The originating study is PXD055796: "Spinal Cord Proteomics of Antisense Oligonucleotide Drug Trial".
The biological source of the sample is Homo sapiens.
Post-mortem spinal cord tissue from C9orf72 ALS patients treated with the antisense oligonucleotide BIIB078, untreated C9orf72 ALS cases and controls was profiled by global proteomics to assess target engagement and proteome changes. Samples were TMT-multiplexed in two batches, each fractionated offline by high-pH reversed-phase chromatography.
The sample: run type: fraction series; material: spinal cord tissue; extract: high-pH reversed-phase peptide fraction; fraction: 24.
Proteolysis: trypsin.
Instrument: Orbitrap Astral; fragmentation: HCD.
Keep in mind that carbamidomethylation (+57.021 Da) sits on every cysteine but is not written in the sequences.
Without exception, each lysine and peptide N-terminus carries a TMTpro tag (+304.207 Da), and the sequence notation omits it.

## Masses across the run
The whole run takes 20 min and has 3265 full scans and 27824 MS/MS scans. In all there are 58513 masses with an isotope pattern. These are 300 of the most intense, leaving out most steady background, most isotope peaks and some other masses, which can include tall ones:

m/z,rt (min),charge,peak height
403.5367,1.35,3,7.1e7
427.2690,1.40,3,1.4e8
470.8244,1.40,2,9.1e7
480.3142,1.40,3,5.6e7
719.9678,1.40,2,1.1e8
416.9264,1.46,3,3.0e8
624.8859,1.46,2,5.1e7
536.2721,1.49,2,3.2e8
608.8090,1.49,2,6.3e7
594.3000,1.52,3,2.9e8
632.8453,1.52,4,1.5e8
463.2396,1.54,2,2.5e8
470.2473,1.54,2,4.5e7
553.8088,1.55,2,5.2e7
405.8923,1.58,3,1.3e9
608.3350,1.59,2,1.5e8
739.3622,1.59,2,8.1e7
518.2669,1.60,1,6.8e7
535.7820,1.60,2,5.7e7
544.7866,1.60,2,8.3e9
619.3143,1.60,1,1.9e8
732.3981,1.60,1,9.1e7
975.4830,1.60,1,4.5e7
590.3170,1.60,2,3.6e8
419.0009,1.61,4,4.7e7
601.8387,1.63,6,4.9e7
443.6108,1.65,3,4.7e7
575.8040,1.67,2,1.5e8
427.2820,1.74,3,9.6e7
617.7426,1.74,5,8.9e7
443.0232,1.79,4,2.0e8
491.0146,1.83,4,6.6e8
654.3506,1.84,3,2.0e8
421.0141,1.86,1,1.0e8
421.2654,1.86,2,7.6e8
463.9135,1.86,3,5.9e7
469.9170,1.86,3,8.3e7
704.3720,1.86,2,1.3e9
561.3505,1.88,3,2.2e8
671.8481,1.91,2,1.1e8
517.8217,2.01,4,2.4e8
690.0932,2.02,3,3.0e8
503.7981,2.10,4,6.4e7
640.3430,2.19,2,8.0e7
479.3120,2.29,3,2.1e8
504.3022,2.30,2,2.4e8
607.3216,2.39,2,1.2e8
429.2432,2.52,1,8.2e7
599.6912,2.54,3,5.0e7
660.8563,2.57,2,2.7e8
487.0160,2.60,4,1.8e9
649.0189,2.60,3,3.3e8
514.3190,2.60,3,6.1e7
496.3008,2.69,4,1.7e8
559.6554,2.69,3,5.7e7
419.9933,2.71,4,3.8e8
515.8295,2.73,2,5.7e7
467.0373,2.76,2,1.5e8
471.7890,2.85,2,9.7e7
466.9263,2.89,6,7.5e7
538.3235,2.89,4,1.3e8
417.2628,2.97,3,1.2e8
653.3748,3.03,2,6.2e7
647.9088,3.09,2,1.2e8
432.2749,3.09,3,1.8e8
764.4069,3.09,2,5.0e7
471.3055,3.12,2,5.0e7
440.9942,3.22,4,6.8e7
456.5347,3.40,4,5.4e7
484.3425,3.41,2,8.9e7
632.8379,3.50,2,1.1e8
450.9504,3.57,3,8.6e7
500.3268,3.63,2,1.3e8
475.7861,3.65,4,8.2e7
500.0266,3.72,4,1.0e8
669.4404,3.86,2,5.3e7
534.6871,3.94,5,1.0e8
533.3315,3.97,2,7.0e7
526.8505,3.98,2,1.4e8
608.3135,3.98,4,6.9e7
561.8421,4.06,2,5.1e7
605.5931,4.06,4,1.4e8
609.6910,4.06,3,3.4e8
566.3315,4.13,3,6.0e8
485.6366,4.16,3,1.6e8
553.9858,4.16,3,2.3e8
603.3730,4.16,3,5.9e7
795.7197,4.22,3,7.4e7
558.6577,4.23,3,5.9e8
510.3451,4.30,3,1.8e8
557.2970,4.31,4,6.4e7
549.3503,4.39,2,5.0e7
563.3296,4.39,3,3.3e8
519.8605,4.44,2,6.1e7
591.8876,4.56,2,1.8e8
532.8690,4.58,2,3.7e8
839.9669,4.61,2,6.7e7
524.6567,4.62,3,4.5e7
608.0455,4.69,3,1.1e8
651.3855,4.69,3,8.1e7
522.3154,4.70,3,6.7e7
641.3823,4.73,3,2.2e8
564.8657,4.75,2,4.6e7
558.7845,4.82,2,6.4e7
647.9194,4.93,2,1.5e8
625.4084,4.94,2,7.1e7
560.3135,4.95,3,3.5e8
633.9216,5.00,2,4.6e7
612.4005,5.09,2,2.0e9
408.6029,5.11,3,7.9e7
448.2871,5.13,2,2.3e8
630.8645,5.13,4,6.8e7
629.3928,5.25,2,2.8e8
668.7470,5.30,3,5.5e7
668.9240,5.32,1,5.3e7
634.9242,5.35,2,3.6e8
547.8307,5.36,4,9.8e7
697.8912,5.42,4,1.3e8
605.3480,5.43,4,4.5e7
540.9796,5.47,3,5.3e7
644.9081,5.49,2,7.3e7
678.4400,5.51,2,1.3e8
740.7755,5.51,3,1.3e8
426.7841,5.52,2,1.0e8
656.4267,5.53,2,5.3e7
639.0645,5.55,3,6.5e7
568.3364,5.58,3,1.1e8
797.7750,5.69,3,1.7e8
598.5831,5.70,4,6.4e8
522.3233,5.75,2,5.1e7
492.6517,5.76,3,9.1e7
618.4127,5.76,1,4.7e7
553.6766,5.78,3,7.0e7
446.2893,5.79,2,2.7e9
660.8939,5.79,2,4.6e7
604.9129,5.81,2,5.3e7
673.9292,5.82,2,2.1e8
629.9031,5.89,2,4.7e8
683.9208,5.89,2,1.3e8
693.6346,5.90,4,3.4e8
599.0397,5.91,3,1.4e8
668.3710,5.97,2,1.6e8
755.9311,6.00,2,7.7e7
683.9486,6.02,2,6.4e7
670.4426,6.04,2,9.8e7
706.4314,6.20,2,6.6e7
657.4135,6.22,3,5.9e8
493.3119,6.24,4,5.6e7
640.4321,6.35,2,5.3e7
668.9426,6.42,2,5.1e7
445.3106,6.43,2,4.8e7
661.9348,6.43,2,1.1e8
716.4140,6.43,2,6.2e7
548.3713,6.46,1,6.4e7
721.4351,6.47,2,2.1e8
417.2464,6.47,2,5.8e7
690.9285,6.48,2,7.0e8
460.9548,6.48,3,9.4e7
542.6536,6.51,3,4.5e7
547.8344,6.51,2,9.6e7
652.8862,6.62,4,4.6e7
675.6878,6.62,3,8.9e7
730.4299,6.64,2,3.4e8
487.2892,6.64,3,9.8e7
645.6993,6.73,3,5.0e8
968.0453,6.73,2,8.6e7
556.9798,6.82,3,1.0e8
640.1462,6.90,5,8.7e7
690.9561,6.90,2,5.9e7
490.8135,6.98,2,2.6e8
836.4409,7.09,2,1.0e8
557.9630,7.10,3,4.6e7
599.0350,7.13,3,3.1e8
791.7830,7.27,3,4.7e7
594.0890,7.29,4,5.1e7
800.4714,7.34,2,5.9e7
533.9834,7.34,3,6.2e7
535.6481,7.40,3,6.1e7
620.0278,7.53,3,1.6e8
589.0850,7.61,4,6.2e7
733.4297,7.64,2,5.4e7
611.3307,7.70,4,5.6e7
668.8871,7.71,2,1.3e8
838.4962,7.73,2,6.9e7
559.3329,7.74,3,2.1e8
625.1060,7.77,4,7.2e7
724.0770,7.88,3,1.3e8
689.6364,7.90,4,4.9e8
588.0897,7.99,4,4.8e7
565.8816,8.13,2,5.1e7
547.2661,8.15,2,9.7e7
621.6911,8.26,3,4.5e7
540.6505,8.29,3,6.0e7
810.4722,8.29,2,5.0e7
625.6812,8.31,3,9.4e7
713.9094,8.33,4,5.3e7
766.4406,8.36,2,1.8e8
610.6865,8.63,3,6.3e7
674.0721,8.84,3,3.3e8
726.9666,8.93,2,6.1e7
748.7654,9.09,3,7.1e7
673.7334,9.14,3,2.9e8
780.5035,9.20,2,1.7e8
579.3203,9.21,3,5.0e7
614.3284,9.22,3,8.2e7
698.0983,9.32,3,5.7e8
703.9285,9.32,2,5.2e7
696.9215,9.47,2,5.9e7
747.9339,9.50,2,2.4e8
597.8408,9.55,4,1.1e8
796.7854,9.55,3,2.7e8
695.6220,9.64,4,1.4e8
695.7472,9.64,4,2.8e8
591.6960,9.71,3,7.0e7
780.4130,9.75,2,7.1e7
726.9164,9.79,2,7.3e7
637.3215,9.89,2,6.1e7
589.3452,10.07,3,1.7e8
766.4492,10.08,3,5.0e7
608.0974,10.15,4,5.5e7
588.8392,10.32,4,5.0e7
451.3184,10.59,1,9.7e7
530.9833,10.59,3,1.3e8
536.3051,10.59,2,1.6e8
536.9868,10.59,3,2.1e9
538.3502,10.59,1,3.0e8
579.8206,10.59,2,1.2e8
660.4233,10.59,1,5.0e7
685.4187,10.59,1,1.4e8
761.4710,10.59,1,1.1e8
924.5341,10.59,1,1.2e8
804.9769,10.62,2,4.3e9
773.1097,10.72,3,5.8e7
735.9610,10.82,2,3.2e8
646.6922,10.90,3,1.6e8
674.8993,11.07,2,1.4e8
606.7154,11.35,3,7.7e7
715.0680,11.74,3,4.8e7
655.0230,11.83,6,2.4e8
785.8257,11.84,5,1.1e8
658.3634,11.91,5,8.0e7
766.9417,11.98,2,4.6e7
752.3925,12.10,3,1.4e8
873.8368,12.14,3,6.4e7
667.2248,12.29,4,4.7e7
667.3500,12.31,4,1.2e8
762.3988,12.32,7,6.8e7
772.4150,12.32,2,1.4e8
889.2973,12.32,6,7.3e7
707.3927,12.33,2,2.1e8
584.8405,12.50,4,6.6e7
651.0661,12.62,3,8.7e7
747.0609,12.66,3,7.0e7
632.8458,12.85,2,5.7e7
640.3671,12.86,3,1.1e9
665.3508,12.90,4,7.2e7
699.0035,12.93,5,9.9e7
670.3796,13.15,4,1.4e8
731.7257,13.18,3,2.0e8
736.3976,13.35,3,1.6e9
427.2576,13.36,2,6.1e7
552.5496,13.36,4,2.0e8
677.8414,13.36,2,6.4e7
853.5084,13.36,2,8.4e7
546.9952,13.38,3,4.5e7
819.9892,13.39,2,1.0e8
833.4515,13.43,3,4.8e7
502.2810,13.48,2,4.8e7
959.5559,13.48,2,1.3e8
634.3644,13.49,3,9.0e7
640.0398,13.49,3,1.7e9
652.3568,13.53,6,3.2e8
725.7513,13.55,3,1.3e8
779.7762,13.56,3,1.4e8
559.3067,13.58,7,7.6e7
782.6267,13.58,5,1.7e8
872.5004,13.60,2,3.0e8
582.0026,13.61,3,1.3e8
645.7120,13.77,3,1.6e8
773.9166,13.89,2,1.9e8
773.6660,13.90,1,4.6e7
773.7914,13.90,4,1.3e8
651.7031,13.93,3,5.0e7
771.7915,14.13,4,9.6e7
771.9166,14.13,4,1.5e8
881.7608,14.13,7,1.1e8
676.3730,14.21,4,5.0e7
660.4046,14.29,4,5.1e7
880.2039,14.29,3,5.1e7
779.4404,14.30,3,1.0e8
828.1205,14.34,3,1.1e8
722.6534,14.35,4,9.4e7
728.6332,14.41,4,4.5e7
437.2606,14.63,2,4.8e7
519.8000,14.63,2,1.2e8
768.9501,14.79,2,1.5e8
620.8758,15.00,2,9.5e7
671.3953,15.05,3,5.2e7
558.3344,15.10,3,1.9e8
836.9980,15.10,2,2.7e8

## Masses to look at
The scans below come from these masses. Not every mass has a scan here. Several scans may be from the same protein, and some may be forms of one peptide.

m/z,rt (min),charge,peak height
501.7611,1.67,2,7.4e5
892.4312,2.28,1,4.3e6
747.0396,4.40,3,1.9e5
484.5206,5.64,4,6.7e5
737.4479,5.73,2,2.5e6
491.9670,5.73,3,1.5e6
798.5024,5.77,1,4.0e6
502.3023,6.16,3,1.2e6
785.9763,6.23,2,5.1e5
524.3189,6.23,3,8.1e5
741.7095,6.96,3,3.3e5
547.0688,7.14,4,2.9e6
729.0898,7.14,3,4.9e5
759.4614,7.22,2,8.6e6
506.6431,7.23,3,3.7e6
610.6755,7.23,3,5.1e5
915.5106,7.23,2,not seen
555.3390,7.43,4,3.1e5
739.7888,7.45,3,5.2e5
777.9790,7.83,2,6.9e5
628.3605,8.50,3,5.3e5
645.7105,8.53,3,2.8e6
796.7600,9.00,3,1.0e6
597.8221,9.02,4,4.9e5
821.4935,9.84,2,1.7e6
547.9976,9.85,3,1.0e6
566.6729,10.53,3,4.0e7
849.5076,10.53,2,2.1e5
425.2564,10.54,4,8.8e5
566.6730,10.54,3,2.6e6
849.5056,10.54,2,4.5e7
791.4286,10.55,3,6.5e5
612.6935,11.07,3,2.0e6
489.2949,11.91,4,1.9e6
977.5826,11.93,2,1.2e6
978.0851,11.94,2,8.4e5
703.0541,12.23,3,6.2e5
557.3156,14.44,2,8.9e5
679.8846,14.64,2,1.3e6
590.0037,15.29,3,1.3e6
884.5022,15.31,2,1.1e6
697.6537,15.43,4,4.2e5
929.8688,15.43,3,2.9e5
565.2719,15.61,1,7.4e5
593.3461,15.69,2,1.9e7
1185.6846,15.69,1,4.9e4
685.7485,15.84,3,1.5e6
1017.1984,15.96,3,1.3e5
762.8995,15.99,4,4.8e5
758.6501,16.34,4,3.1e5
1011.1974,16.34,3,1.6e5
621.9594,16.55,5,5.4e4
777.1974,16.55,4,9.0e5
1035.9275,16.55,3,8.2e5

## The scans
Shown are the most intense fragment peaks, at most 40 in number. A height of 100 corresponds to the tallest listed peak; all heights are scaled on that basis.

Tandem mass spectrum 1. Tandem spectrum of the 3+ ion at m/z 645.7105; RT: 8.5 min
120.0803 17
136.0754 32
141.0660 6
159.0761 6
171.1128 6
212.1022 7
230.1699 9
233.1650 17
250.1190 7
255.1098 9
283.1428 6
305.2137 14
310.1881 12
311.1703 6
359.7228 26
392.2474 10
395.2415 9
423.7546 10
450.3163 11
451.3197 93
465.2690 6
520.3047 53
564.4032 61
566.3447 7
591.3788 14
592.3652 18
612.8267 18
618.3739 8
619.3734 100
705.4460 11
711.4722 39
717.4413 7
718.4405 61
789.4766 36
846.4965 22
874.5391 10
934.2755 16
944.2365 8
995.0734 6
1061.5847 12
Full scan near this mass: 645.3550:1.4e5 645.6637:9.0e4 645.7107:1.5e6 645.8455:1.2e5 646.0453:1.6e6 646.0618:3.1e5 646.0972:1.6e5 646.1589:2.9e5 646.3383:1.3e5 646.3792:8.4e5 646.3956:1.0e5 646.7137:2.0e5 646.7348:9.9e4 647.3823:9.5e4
Best match: SQVVAGTNYFIK 0.99
Explained peaks:
619.3734 b3
451.3197 y1
564.4032 y2
718.4405 b4
520.3047 b2
711.4722 y3
789.4766 b5
136.0754 imm Y
846.4965 b6
120.0803 imm F
591.3788 a3
305.2137 intact tag
1061.5847 b8
392.2474 b1
874.5391 y4
159.0761 int(GT)
171.1128 int(VA)
141.0660 int(GT-H2O)

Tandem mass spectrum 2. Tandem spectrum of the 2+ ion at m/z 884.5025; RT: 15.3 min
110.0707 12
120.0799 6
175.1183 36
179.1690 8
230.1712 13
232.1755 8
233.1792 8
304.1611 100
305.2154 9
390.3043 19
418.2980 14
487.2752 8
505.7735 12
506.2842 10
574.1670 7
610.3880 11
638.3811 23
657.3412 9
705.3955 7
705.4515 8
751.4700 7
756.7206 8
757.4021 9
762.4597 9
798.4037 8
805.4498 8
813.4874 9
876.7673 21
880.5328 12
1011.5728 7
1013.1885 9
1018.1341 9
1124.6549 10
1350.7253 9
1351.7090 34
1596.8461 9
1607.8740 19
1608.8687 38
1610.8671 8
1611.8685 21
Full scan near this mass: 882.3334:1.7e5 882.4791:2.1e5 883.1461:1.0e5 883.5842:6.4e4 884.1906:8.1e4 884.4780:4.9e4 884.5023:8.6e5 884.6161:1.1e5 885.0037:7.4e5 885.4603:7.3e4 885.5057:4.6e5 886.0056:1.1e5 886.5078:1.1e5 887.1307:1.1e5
Best match: IGYLGAMLLLDER 0.90
Explained peaks:
304.1611 y2
175.1183 y1
638.3811 b3
390.3043 a1
418.2980 b1
610.3880 a3
305.2154 intact tag
1350.7253 y12
751.4700 b4

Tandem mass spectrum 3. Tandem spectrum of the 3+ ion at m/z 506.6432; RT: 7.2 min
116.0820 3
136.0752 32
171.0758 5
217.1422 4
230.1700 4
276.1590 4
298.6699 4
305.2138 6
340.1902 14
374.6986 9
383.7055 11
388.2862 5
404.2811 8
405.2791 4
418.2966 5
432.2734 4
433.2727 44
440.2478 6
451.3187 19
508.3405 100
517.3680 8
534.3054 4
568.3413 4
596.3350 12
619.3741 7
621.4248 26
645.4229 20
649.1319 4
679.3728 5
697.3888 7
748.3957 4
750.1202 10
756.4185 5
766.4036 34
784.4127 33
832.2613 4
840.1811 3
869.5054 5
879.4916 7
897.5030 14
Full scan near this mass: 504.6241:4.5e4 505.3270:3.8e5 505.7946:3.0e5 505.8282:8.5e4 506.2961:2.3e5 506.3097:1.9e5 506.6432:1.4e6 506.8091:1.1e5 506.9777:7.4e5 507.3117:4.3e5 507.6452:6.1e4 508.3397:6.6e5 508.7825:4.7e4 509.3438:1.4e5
Best match: QYTSLLGK 0.99
Explained peaks:
508.3405 y2
433.2727 b1
766.4036 b4-H2O
784.4127 b4
136.0752 imm Y
621.4248 y3
451.3187 y1
897.5030 b5
596.3350 b2
879.4916 b5-H2O
697.3888 b3
305.2138 intact tag
679.3728 b3-H2O
869.5054 a5
756.4185 a4
405.2791 a1
568.3413 a2

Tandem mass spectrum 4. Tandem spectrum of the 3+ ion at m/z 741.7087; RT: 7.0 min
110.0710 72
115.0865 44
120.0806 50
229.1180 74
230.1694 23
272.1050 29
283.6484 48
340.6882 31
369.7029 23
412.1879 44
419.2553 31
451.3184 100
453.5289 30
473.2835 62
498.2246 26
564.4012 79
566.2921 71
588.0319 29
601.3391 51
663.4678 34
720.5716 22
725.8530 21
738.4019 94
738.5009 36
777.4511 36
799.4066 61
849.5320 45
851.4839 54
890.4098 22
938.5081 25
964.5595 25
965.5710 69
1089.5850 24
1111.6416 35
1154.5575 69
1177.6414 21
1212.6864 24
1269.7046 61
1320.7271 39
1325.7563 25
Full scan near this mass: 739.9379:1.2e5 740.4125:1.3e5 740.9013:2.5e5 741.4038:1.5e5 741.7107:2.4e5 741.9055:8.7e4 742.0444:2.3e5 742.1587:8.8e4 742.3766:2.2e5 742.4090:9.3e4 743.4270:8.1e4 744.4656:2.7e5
Best match: GGM[+15.9949]PCMGTFLLHQGIQR 0.99
Explained peaks:
738.4019 y6
110.0710 imm H
566.2921 b3
473.2835 y4
1269.7046 y11
851.4839 y7
601.3391 y5
120.0806 imm F
1111.6416 y9
419.2553 b2
964.5595 y8
1212.6864 y10
369.7029 y6(2+)

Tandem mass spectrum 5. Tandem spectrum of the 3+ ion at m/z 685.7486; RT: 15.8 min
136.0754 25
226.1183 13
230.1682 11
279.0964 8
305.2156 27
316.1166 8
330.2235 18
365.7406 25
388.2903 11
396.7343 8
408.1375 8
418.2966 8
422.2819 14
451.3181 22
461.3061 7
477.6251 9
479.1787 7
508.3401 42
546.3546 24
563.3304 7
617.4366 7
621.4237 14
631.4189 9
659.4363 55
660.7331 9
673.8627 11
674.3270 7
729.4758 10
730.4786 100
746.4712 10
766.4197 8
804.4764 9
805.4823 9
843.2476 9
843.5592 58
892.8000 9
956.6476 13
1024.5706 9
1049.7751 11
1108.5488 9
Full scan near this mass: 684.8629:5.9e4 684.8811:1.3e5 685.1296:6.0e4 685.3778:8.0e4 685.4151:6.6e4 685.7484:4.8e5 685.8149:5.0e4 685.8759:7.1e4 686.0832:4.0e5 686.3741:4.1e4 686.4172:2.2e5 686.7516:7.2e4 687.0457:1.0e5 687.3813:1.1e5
Best match: unidentified

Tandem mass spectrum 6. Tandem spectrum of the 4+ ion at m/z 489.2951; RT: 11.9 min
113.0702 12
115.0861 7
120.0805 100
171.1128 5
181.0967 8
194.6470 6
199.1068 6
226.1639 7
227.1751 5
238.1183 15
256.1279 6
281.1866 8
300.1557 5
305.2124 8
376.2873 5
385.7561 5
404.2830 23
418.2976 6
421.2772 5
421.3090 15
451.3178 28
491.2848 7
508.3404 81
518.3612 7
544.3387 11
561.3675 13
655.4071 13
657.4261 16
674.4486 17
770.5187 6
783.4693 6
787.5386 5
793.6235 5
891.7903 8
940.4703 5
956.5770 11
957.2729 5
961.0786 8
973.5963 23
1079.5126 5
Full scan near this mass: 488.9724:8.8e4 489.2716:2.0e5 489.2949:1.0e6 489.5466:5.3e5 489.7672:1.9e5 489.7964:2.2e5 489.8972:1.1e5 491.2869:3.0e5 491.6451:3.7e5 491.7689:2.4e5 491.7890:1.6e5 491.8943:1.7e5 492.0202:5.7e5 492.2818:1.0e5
Best match: VR[+0.9840]LLADPTGAFGK 0.90
Explained peaks:
120.0805 imm F
508.3404 y2
451.3178 y1
404.2830 b1
973.5963 b6
674.4486 b3
657.4261 b3-NH3
238.1183 int(PTG-H2O)
655.4071 y3
561.3675 b2
956.5770 b6-NH3
544.3387 b2-NH3
181.0967 int(PT-H2O)
305.2124 intact tag
281.1866 b2(2+)
226.1639 y1(2+)
491.2848 y7(2+)
783.4693 y5
199.1068 int(PT)
256.1279 int(PTG)
300.1557 int(LAD)
376.2873 a1
421.2772 b5-NH3(2+)
385.7561 b4-NH3(2+)
227.1751 int(LL)
171.1128 int(PT-CO)
787.5386 b4

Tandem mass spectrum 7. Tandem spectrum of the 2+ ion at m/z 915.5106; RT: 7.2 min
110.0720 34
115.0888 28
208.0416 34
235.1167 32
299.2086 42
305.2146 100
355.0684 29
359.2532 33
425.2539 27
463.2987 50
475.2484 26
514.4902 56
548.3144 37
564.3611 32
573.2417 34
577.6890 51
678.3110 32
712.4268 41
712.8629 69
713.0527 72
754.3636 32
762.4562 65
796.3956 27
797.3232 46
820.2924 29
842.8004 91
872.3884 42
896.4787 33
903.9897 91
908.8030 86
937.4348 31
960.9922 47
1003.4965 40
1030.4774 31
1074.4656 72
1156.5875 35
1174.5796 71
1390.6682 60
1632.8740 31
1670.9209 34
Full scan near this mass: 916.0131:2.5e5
Best match: WGIQQNSGFGK 0.60
Explained peaks:
305.2146 intact tag
463.2987 a1
712.4268 y4
548.3144 b2
896.4787 y6-NH3

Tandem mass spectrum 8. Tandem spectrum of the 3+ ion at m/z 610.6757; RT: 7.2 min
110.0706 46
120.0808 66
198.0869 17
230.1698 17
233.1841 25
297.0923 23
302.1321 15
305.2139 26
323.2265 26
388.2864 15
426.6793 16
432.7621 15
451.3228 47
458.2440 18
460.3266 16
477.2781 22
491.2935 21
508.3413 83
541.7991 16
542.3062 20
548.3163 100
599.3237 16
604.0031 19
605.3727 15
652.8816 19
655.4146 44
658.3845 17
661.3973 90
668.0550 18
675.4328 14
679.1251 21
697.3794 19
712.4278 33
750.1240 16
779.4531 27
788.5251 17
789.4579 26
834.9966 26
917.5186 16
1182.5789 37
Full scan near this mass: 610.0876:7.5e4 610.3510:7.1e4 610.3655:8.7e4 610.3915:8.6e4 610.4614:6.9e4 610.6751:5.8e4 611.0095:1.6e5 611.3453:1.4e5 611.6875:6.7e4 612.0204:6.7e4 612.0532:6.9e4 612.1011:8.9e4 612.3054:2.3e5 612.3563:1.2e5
Best match: WGIQQNSGFGK 0.99
Explained peaks:
548.3163 b2
661.3973 b3
508.3413 y2
120.0808 imm F
451.3228 y1
655.4146 y3
712.4278 y4
305.2139 intact tag
789.4579 b4
491.2935 b1
917.5186 b5

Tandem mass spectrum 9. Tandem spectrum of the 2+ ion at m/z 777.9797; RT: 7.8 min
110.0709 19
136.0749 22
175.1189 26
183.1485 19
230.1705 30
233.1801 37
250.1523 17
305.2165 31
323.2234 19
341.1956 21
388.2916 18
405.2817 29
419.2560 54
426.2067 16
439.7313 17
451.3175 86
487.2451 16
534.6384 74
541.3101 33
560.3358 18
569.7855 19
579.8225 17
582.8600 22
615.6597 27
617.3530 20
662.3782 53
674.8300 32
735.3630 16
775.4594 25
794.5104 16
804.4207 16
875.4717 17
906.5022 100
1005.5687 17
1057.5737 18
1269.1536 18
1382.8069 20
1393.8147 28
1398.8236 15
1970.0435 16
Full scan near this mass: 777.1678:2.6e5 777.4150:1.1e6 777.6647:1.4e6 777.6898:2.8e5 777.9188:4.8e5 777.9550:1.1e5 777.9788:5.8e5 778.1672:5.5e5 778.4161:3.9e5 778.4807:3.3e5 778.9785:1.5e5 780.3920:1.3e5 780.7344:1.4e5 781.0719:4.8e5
Best match: NSGVLMVVK 0.99
Explained peaks:
906.5022 b6
451.3175 y1
419.2560 b1
662.3782 b4
775.4594 b5
560.3358 y8-NH3(2+)
1005.5687 b7

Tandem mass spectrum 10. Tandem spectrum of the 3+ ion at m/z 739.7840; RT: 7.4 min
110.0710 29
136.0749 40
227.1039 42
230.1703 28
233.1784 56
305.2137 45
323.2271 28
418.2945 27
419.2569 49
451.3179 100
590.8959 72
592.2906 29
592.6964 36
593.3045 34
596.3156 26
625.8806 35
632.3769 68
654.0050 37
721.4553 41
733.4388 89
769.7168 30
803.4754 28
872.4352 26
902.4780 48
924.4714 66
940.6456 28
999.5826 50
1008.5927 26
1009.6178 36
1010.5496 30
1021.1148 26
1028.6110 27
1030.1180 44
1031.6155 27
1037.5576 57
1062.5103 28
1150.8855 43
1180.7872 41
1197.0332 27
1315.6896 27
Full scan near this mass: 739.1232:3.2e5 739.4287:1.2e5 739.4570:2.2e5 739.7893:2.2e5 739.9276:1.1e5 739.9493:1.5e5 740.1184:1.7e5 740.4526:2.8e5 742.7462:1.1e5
Best match: NVNYEIPSLKK 0.99
Explained peaks:
451.3179 y1
590.8959 y5(2+)
924.4714 b5
1037.5576 b6
419.2569 b1
305.2137 intact tag
1180.7872 y5
136.0749 imm Y

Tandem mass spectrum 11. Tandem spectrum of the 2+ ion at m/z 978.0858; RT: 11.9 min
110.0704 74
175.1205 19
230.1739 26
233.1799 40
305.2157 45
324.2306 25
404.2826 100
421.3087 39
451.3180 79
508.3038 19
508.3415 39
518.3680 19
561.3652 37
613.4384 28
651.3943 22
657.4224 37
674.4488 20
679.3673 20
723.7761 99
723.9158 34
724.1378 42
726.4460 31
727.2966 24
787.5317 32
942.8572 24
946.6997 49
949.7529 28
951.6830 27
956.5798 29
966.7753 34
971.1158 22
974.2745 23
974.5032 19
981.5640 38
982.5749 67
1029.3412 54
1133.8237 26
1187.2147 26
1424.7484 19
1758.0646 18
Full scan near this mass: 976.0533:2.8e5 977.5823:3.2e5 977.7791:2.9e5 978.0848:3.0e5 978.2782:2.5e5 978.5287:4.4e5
Best match: VRLLADPTGAFGK picked at isotope +2 0.60
Explained peaks:
404.2826 b1
451.3180 y1
982.5749 y7 M+1
305.2157 intact tag
508.3415 y2
981.5640 y7
726.4460 y4

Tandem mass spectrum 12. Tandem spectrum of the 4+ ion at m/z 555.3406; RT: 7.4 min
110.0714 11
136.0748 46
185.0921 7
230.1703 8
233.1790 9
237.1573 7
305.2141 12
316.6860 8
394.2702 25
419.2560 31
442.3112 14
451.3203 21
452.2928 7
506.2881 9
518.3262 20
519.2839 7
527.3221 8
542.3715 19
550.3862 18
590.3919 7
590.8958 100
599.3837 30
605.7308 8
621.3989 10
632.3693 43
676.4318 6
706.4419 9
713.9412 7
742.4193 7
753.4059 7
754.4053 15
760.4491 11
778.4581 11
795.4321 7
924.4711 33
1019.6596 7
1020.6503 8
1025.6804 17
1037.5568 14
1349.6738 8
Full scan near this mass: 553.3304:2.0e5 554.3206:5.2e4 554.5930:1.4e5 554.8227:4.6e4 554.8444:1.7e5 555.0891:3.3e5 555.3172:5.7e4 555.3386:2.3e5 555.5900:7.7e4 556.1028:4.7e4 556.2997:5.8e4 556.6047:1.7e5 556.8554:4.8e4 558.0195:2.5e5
Best match: NVNYEIPSLKK picked at isotope +1 0.99
Explained peaks:
590.8958 y5(2+)
136.0748 imm Y
632.3693 b3
924.4711 b5
419.2560 b1
394.2702 y5(3+)
451.3203 y1
518.3262 b2
542.3715 y4(2+)
442.3112 y2(2+)
1037.5568 b6
305.2141 intact tag
185.0921 int(PS)
795.4321 b4

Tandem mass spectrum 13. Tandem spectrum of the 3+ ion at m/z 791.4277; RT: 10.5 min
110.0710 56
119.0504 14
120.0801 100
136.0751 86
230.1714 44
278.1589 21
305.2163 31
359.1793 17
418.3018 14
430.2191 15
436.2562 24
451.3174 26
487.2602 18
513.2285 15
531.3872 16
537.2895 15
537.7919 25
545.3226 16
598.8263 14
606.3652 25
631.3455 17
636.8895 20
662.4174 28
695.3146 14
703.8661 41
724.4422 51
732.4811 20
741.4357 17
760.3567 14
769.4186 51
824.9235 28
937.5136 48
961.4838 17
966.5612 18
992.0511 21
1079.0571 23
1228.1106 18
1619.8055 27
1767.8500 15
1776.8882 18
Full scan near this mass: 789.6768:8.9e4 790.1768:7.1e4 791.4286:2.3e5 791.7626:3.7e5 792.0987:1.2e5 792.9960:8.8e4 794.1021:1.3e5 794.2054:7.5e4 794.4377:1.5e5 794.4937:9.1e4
Best match: MLGYPAHFGQLECLK 0.99
Explained peaks:
120.0801 imm F
136.0751 imm Y
110.0710 imm H
769.4186 b4
724.4422 y3
937.5136 b6
703.8661 b10(2+)
305.2163 intact tag
824.9235 b12(2+)
451.3174 y1
537.7919 b7(2+)
606.3652 b3
436.2562 b1
966.5612 y5
961.4838 b14(2+)

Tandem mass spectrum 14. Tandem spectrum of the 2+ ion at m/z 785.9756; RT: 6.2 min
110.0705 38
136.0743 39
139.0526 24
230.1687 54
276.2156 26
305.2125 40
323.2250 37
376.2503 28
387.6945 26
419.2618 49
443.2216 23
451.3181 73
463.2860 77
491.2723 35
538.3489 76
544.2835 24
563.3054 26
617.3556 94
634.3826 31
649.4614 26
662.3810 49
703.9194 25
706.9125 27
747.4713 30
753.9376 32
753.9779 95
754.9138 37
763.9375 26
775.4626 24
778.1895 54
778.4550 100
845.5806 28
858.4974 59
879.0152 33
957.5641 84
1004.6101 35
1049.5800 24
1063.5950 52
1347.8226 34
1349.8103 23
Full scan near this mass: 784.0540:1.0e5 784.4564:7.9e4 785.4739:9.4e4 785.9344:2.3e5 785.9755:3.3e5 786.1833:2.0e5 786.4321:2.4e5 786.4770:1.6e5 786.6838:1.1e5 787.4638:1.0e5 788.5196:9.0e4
Against scan 9, the neutral mass is about 15.99 Da heavier. Recurring here: scan 9's b1, b4, b5 and y1.
Best match: NSGVLM[+15.9949]VVK 0.90
Explained peaks:
753.9779 precursor-CH4SO(2+)
957.5641 b7-CH4SO
451.3181 y1
858.4974 b6-CH4SO
662.3810 b4
419.2618 b1
305.2125 intact tag
634.3826 a4
747.4713 a5
845.5806 y5-CH4SO
563.3054 b3
649.4614 y3
775.4626 b5

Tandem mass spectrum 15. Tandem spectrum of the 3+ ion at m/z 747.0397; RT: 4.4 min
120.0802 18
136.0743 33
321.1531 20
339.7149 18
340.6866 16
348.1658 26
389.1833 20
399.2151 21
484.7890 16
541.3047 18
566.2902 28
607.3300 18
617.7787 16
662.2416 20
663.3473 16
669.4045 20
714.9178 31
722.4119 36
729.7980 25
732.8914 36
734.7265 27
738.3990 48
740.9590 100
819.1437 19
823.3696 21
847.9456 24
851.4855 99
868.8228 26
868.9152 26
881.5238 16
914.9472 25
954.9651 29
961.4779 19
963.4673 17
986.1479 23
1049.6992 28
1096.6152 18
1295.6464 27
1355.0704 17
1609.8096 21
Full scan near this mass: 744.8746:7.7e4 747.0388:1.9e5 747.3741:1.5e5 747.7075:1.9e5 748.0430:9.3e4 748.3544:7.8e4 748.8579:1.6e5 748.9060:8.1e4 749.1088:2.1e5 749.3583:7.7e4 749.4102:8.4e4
Compared with scan 4, this peptide measures about 15.99 Da heavier. Shared peaks include scan 4's b3, y6 and y7.
Best match: GGM[+15.9949]PCM[+15.9949]GTFLLHQGIQR 0.90
Explained peaks:
851.4855 y7
738.3990 y6
566.2902 b3
823.3696 b5
120.0802 imm F
663.3473 b4

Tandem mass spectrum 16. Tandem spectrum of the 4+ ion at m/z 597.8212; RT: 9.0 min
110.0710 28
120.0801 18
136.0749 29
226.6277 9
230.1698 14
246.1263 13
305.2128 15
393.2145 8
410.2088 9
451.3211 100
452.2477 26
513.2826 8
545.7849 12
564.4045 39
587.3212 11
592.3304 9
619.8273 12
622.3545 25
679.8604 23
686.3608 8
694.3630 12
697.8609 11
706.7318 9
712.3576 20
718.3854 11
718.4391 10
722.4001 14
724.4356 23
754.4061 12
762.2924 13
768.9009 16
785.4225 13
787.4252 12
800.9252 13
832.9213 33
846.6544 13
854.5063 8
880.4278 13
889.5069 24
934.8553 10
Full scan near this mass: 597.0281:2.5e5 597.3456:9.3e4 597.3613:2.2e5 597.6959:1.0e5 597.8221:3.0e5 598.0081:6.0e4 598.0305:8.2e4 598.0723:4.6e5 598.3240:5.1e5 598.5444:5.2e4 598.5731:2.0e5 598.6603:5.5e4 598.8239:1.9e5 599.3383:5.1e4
Relative to scan 13, this peptide measures about 15.99 Da heavier. Shared peaks include that scan's y1 and y3. Shifted by that mass, divided by the ion's charge: scan 13's b1 to 452.2477, b3 to 622.3545, b4 to 785.4225, b7(2+) to 545.7849, b12(2+) to 832.9213.
Best match: M[+15.9949]LGYPAHFGQLECLK 0.99
Explained peaks:
451.3211 y1
564.4045 y2
832.9213 b12(2+)
136.0749 imm Y
110.0710 imm H
452.2477 b1
622.3545 b3
889.5069 b6-CH4SO
724.4356 y3
120.0801 imm F
305.2128 intact tag
785.4225 b4
545.7849 b7(2+)
718.3854 y9(2+)

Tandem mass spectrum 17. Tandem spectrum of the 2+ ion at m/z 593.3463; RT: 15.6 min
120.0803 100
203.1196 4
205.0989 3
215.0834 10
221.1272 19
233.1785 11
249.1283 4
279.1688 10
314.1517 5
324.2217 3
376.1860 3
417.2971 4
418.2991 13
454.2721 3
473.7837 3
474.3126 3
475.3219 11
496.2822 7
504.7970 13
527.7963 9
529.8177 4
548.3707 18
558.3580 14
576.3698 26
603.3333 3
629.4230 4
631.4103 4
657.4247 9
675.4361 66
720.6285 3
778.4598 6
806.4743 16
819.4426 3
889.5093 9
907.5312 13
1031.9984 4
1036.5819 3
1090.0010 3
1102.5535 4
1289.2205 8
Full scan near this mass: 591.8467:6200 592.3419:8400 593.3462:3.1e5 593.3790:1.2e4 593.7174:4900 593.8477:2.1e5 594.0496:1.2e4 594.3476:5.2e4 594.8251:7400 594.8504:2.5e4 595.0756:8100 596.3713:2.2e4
Best match: IGTVMTFL 0.99
Explained peaks:
120.0803 imm F
675.4361 b4
576.3698 b3
548.3707 a3
806.4743 b5
558.3580 b3-H2O
907.5312 b6
418.2991 b1
475.3219 b2
279.1688 y2
657.4247 b4-H2O
889.5093 b6-H2O
1036.5819 b7-H2O

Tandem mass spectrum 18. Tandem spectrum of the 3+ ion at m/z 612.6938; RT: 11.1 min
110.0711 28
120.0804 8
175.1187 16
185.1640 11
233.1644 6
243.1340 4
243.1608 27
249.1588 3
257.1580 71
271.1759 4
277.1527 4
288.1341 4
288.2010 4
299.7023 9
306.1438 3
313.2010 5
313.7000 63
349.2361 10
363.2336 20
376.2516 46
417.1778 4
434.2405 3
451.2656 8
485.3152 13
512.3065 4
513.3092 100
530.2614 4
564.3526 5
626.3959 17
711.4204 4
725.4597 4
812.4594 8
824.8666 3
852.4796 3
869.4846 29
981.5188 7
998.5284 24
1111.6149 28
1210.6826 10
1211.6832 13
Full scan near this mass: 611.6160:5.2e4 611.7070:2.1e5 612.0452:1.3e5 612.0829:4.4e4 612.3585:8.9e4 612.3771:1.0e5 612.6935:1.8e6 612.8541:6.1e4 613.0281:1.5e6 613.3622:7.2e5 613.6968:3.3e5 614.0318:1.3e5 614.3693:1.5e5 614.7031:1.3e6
Best match: AHLVIEGTFIYLR 0.99
Explained peaks:
513.3092 b2
257.1580 b2(2+)
313.7000 b3(2+)
376.2516 b1
869.4846 y7
110.0711 imm H
1111.6149 y9
998.5284 y8
363.2336 b4(2+)
626.3959 b3
175.1187 y1
1211.6832 y10 M+1
485.3152 a2
1210.6826 y10
120.0804 imm F
812.4594 y6
451.2656 y3
564.3526 y4
711.4204 y5
277.1527 int(IY)
725.4597 b4
288.1341 int(GTF-H2O)
271.1759 y2-NH3
243.1340 int(IE)
288.2010 y2
434.2405 y3-NH3
306.1438 int(GTF)
249.1588 int(IY-CO)

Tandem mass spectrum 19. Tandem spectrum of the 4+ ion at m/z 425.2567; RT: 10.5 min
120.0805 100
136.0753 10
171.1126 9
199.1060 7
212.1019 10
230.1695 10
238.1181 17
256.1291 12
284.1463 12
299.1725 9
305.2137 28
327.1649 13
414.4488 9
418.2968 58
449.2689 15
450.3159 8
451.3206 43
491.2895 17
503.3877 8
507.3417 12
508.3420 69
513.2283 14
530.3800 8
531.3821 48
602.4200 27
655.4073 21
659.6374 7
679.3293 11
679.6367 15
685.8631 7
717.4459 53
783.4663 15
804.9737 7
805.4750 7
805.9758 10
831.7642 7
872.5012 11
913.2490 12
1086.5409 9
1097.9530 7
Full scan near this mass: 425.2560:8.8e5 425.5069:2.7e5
Relative to scan 6, this peptide measures about 256.15 Da lighter. Recurring here: that scan's y1, y2, y3, y5 and y7(2+). Shifted by that mass: that scan's b3 to 418.2968 (b1 here), b4 to 531.3821 (b2 here), b6 to 717.4459 (b4 here).
Best match: LLADPTGAFGK 0.99
Explained peaks:
120.0805 imm F
508.3420 y2
418.2968 b1
717.4459 b4
531.3821 b2
451.3206 y1
305.2137 intact tag
602.4200 b3
655.4073 y3
491.2895 y7(2+)
238.1181 int(PTG-H2O)
783.4663 y5
327.1649 int(PTGA)
256.1291 int(PTG)
171.1126 int(PT-CO)
503.3877 a2
199.1060 int(PT)

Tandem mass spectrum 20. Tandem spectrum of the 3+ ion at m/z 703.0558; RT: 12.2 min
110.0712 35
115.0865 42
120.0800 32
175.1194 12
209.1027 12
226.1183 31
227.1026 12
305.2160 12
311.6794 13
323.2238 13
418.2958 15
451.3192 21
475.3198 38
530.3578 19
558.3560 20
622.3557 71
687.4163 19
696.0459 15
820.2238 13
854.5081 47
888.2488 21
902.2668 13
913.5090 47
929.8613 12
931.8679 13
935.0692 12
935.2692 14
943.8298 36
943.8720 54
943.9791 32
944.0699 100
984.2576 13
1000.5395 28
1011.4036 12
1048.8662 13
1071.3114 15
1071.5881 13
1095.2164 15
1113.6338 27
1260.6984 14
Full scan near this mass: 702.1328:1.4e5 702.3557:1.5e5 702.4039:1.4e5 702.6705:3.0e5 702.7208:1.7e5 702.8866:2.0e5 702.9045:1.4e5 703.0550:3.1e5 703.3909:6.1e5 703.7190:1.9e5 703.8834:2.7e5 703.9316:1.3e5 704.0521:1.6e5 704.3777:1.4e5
Best match: LGM[+15.9949]PQFLSPEAQSLLR 0.99
Explained peaks:
622.3557 b3
913.5090 y8
475.3198 b2
120.0800 imm F
1000.5395 y9
1113.6338 y10
558.3560 b3-CH4SO
687.4163 y6
418.2958 b1
1260.6984 y11
305.2160 intact tag
175.1194 y1

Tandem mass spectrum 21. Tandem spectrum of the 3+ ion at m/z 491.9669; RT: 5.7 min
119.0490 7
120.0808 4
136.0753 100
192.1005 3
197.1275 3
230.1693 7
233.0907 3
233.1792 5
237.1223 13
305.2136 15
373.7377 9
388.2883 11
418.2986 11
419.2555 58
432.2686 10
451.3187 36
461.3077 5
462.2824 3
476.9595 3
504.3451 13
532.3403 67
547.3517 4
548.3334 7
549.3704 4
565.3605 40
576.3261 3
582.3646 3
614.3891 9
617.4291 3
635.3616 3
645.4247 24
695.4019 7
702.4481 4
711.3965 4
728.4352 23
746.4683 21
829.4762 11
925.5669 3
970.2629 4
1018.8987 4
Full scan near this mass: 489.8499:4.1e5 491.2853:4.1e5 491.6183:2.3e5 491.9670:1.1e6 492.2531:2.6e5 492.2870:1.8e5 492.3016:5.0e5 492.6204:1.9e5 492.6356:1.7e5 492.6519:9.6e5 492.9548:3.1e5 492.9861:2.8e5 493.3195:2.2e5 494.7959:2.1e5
Best match: NILTYNK 0.99
Explained peaks:
136.0753 imm Y
532.3403 b2
419.2555 b1
565.3605 y2
451.3187 y1
645.4247 b3
746.4683 b4
305.2136 intact tag
504.3451 a2
829.4762 y4
548.3334 y2-NH3
547.3517 y2-H2O
711.3965 y3-NH3
617.4291 a3

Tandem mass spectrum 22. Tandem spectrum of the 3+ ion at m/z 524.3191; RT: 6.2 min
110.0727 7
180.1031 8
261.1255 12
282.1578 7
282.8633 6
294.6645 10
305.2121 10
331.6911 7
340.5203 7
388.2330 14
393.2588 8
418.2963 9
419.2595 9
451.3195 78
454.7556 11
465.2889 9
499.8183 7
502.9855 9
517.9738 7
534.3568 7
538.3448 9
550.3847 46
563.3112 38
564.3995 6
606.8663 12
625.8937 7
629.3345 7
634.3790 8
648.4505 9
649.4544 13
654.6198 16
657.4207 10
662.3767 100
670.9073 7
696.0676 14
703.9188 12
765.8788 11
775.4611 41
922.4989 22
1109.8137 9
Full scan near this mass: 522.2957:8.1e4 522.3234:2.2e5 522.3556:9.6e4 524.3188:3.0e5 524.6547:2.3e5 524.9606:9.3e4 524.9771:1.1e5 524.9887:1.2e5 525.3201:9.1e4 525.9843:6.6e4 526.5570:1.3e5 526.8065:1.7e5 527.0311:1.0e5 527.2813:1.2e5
The same neutral mass as scan 14, in a different charge state and at about the same time. Recurring here: that scan's b1, b3, b4, b5, y1 and y3.
Best match: NSGVLM[+15.9949]VVK 0.99
Explained peaks:
662.3767 b4
451.3195 y1
550.3847 y2
775.4611 b5
563.3112 b3
922.4989 b6
649.4544 y3
261.1255 int(LM[+15.9949])
305.2121 intact tag
419.2595 b1
502.9855 precursor-CH4SO(3+)
634.3790 a4

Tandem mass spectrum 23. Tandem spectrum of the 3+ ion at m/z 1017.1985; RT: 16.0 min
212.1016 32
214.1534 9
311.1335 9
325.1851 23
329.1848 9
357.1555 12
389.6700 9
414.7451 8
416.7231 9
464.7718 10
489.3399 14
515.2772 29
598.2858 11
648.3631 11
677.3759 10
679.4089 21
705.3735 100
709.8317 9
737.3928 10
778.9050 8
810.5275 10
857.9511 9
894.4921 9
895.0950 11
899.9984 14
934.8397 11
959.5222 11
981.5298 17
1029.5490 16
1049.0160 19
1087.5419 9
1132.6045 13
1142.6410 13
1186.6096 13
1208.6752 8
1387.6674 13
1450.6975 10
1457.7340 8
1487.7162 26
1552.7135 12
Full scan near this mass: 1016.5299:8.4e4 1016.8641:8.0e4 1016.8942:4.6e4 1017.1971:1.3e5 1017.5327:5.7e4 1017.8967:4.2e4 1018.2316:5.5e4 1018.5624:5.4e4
Best match: DDAVPNLIQLITNSVEM[+15.9949]HAYTVQR picked at isotope +2 0.60
Explained peaks:
705.3735 b4
1487.7162 y13-CH4SO
325.1851 int(PNL)
679.4089 int(PNLIQL)
1029.5490 b7
1142.6410 b8
677.3759 a4
737.3928 y6
1450.6975 y12

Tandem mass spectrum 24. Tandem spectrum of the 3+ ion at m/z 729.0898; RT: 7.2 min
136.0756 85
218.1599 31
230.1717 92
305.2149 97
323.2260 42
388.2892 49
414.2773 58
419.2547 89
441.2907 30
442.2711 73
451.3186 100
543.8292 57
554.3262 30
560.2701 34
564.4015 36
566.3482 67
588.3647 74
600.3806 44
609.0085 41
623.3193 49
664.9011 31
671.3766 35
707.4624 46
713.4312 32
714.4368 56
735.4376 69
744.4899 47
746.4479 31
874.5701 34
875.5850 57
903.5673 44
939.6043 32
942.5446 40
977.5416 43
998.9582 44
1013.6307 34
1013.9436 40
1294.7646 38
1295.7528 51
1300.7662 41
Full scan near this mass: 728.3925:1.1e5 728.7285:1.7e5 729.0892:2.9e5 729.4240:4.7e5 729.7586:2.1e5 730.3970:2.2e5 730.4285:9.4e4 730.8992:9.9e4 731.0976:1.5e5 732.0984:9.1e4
Best match: HKPDLFSWDK 0.99
Explained peaks:
451.3186 y1
305.2149 intact tag
442.2711 b1
566.3482 y2
414.2773 a1
543.8292 b4(2+)
874.5701 b2
560.2701 int(PDLFS)
664.9011 b6-H2O(2+)

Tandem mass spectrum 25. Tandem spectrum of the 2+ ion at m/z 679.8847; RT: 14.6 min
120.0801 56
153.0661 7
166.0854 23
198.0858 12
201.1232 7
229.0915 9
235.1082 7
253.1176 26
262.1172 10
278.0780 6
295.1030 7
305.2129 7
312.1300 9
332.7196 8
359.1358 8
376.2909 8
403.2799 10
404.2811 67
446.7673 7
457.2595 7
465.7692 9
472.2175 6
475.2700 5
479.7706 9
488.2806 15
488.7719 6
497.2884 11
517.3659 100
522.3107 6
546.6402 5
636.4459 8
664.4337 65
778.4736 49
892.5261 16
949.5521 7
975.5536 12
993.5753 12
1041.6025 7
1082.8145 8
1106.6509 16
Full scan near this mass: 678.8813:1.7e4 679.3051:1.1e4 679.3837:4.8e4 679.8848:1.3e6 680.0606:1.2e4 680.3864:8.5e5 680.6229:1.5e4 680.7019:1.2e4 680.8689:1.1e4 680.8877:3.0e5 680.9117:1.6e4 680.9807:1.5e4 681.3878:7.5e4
Best match: VLFNNTLSF 0.99
Explained peaks:
517.3659 b2
404.2811 b1
664.4337 b3
120.0801 imm F
778.4736 b4
253.1176 y2
166.0854 y1
1106.6509 b7
892.5261 b5
993.5753 b6
975.5536 b6-H2O
262.1172 int(FN)
229.0915 int(NN)
376.2909 a1
636.4459 a3
235.1082 y2-H2O
201.1232 int(LS)
305.2129 intact tag

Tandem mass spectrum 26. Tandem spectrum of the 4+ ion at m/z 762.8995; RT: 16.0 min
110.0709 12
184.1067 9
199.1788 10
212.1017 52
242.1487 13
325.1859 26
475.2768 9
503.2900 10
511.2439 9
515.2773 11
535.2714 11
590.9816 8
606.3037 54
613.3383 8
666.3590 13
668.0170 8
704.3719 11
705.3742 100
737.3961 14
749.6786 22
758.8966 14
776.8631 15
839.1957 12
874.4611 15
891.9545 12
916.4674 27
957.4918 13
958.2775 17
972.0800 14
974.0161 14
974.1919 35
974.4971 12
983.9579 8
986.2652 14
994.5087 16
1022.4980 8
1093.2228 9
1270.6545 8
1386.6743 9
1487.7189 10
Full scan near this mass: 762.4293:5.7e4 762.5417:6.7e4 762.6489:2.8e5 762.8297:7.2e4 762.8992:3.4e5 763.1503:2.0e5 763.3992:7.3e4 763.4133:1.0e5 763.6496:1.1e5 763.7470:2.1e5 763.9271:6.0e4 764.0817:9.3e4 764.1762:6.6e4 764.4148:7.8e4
Best match: DDAVPNLIQLITNSVEM[+15.9949]HAYTVQR picked at isotope +1 0.90
Explained peaks:
705.3742 b4
606.3037 b3
916.4674 b6
325.1859 int(PNL)
874.4611 y7
737.3961 y6
957.4918 y8-CH4SO
666.3590 y5
110.0709 imm H
535.2714 b2
503.2900 y4
1487.7189 y13-CH4SO
1386.6743 y12-CH4SO
511.2439 y8(2+)

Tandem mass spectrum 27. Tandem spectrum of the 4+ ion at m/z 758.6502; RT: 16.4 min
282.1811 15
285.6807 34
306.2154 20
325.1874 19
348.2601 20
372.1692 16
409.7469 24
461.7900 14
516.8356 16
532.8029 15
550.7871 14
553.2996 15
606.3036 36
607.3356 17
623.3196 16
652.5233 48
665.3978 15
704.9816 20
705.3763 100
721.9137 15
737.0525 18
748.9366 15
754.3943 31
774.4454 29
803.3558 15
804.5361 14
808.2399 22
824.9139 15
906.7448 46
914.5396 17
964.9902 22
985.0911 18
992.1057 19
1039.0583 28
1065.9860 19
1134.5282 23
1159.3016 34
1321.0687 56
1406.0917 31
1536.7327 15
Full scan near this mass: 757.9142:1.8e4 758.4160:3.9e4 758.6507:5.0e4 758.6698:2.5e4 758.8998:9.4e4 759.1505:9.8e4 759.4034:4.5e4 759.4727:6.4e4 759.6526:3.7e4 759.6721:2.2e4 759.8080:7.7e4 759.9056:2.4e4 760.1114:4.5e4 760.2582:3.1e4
Best match: DDAVPNLIQLITNSVEMHAYTVQR 0.60
Explained peaks:
705.3763 b4
606.3036 b3
754.3943 precursor-NH3(4+)
1134.5282 y9
325.1874 int(PNL)
372.1692 int(HAY)
824.9139 y14(2+)

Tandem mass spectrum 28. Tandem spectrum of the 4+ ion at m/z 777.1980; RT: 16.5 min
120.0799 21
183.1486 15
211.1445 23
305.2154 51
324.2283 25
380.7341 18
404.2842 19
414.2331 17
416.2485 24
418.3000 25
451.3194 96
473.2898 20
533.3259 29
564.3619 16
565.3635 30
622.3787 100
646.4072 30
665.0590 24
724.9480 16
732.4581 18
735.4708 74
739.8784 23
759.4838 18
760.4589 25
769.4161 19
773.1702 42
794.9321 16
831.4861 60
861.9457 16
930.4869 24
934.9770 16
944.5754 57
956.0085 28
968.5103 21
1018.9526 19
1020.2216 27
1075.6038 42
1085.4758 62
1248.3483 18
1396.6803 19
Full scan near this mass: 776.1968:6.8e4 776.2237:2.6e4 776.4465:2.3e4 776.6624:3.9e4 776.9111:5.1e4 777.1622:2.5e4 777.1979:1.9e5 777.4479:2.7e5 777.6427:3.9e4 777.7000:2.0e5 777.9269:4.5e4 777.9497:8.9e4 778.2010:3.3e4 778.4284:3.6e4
Best match: VELNALMTDETISNVPILILGNK 0.99
Explained peaks:
622.3787 y3
451.3194 y1
735.4708 y4
831.4861 b5
944.5754 b6
305.2154 intact tag
1075.6038 b7
646.4072 b3
565.3635 y2
533.3259 b2
760.4589 b4
324.2283 int(PIL)
211.1445 int(PI)
404.2842 b1
732.4581 a4
414.2331 int(ISNV)
183.1486 int(PI-CO)

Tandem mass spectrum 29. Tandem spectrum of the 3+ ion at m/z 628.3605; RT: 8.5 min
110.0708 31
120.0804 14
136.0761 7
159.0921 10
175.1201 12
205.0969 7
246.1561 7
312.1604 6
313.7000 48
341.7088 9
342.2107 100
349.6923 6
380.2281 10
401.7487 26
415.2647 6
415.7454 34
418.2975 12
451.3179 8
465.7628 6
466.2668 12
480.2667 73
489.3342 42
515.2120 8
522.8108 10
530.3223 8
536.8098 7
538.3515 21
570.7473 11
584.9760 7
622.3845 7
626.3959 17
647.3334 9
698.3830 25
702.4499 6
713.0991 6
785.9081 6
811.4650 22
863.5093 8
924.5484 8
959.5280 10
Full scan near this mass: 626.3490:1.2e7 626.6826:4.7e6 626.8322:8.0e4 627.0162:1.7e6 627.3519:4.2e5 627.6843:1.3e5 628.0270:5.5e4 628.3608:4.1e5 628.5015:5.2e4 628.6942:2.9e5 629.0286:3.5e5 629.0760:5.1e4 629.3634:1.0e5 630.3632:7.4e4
Best match: LAHGFEILCSK 0.99
Explained peaks:
342.2107 b4(2+)
480.2667 b6(2+)
313.7000 b3(2+)
489.3342 b2
415.7454 b5(2+)
110.0708 imm H
698.3830 y3
811.4650 y4
538.3515 y2
626.3959 b3
120.0804 imm F
418.2975 b1
959.5280 b6
451.3179 y1
924.5484 y5
536.8098 b7(2+)
205.0969 int(GF)
349.6923 y3(2+)

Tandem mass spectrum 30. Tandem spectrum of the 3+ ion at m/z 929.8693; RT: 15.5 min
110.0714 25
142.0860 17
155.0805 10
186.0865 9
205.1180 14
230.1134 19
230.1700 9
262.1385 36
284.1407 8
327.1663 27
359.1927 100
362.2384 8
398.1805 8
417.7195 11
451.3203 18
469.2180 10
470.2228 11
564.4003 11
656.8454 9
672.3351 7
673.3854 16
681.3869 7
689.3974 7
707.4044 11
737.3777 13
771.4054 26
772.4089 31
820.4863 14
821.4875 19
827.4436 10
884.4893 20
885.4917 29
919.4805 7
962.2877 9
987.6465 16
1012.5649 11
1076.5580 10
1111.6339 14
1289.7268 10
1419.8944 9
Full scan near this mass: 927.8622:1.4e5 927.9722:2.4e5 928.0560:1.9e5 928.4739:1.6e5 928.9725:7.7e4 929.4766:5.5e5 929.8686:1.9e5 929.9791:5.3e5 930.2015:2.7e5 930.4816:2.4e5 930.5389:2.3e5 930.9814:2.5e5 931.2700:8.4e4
Best match: GM[+15.9949]LDPLEVHLLDFPNIVIK 0.90
Explained peaks:
110.0714 imm H
451.3203 y1
987.6465 y6
673.3854 b4-CH4SO
1111.6339 b8-CH4SO
737.3777 b4
1012.5649 b7-CH4SO
564.4003 y2
827.4436 b12(2+)
1076.5580 b7
656.8454 b9(2+)
362.2384 b1

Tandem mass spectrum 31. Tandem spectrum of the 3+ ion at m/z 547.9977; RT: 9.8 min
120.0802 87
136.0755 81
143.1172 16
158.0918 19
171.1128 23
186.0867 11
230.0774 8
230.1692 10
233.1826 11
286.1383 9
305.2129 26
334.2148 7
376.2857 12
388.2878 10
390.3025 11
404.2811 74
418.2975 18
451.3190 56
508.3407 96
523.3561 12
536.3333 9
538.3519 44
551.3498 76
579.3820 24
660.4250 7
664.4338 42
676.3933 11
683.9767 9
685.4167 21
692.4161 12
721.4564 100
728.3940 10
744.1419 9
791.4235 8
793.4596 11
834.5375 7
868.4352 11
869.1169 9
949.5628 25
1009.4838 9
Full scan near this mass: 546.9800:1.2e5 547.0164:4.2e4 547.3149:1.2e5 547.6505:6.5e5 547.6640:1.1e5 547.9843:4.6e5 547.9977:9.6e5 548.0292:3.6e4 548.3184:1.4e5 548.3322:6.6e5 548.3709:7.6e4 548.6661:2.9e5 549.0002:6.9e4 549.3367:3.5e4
Best match: VFLGLDNAGK 0.99
Explained peaks:
721.4564 b4
508.3407 y2
120.0802 imm F
551.3498 b2
404.2811 b1
451.3190 y1
664.4338 b3
305.2129 intact tag
949.5628 b6
579.3820 y3
171.1128 int(LG)
158.0918 int(NA-CO)
143.1172 int(LG-CO)
376.2857 a1
523.3561 a2
186.0867 int(NA)
676.3933 y4-NH3
286.1383 int(GLD)
791.4235 y5-NH3
230.0774 int(DN)
834.5375 b5

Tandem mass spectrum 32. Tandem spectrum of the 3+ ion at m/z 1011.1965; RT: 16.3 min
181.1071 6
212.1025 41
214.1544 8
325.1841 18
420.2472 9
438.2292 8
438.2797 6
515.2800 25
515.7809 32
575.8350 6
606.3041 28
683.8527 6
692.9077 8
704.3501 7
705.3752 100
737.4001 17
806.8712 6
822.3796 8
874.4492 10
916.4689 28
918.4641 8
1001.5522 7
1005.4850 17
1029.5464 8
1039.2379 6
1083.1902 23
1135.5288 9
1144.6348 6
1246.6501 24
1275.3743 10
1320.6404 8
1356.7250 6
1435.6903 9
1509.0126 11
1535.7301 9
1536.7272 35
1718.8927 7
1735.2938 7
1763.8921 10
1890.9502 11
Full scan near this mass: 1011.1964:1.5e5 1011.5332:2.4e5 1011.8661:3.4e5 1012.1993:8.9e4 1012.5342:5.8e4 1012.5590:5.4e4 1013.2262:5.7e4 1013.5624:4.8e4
Best match: DDAVPNLIQLITNSVEMHAYTVQR 0.90
Explained peaks:
705.3752 b4
916.4689 b6
606.3041 b3
737.4001 y6
1005.4850 y8
874.4492 y7
1535.7301 y13
420.2472 b1
1029.5464 b7
1320.6404 y11

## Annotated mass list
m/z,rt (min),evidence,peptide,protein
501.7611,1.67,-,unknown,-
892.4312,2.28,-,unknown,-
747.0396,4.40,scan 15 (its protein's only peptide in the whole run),GGM[+15.9949]PCM[+15.9949]GTFLLHQGIQR,KIF1A (rests on one peptide)
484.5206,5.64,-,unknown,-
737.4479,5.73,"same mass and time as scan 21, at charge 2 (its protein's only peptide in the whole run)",NILTYNK,AIDA (rests on one peptide)
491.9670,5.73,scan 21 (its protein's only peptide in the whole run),NILTYNK,AIDA (rests on one peptide)
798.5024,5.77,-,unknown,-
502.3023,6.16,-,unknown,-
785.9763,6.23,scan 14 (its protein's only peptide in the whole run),NSGVLM[+15.9949]VVK,CMC1 (rests on one peptide)
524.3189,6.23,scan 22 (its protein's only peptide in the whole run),NSGVLM[+15.9949]VVK,CMC1 (rests on one peptide)
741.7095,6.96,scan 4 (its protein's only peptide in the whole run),GGM[+15.9949]PCMGTFLLHQGIQR,KIF1A (rests on one peptide)
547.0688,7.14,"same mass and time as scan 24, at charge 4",HKPDLFSWDK,UTRN
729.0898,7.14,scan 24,HKPDLFSWDK,UTRN
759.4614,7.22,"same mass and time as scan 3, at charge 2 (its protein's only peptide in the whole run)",QYTSLLGK,DIABLO (rests on one peptide)
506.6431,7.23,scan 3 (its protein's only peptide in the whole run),QYTSLLGK,DIABLO (rests on one peptide)
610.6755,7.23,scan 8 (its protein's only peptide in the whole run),WGIQQNSGFGK,FYTTD1 (rests on one peptide)
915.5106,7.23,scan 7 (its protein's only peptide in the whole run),WGIQQNSGFGK (uncertain),"FYTTD1, if the peptide is right (rests on one peptide)"
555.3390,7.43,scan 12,NVNYEIPSLKK picked at isotope +1,CDK5RAP3
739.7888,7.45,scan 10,NVNYEIPSLKK,CDK5RAP3
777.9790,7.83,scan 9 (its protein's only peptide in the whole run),NSGVLMVVK,CMC1 (rests on one peptide)
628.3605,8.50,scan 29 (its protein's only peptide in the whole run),LAHGFEILCSK,ECD (rests on one peptide)
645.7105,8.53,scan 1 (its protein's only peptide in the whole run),SQVVAGTNYFIK,CSTB (rests on one peptide)
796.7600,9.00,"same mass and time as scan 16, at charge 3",M[+15.9949]LGYPAHFGQLECLK,AP1G1
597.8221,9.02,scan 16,M[+15.9949]LGYPAHFGQLECLK,AP1G1
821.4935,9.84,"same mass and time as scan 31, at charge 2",VFLGLDNAGK,SAR1A (or a close relative)
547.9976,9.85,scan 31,VFLGLDNAGK,SAR1A (or a close relative)
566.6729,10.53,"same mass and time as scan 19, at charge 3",LLADPTGAFGK,PRDX5
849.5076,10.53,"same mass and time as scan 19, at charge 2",LLADPTGAFGK,PRDX5
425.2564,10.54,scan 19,LLADPTGAFGK,PRDX5
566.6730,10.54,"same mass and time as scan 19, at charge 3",LLADPTGAFGK,PRDX5
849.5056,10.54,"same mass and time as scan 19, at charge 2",LLADPTGAFGK,PRDX5
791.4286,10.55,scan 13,MLGYPAHFGQLECLK,AP1G1
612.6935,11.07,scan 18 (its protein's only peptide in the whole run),AHLVIEGTFIYLR,COL15A1 (rests on one peptide)
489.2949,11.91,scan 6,VR[+0.9840]LLADPTGAFGK,PRDX5
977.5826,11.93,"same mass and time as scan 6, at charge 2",VR[+0.9840]LLADPTGAFGK,PRDX5
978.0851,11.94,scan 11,VRLLADPTGAFGK picked at isotope +2 (uncertain),"PRDX5, if the peptide is right"
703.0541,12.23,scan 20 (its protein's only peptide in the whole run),LGM[+15.9949]PQFLSPEAQSLLR,RPS6KA3 (rests on one peptide)
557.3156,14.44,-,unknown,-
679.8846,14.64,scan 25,VLFNNTLSF,HNMT
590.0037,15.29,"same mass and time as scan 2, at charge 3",IGYLGAMLLLDER,AP1G1
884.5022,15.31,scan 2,IGYLGAMLLLDER,AP1G1
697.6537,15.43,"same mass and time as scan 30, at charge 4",GM[+15.9949]LDPLEVHLLDFPNIVIK,PRPF8
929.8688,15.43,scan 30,GM[+15.9949]LDPLEVHLLDFPNIVIK,PRPF8
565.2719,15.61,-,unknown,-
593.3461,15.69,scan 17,IGTVMTFL,DDT
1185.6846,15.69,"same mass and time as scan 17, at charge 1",IGTVMTFL,DDT
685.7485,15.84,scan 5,unknown,-
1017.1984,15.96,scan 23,DDAVPNLIQLITNSVEM[+15.9949]HAYTVQR picked at isotope +2 (uncertain),"AP1G1, if the peptide is right"
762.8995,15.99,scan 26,DDAVPNLIQLITNSVEM[+15.9949]HAYTVQR picked at isotope +1,AP1G1
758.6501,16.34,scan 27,DDAVPNLIQLITNSVEMHAYTVQR (uncertain),"AP1G1, if the peptide is right"
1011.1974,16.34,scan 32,DDAVPNLIQLITNSVEMHAYTVQR,AP1G1
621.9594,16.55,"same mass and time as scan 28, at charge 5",VELNALMTDETISNVPILILGNK,SAR1A
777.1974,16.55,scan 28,VELNALMTDETISNVPILILGNK,SAR1A
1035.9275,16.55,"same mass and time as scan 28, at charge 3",VELNALMTDETISNVPILILGNK,SAR1A

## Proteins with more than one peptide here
- Scans 2, 13, 16, 26 and 32: 3 peptides of AP-1 complex subunit gamma-1 (AP1G1, O43747). These scans cover residues 58-72, 84-96 and 435-458 of its 822 residues. Scans 23 and 27 may belong here too.
- Scans 6 and 19: 2 peptides of Peroxiredoxin-5, mitochondrial (PRDX5, P30044). These scans cover residues 147-159 of its 214 residues. Scan 11 may belong here too.
- Scans 28 and 31: 2 peptides of Small COPII coat GTPase SAR1A (SAR1A, Q9NR31). These scans cover residues 29-38 and 113-135 of its 198 residues. 1 of the peptides could also come from a close relative.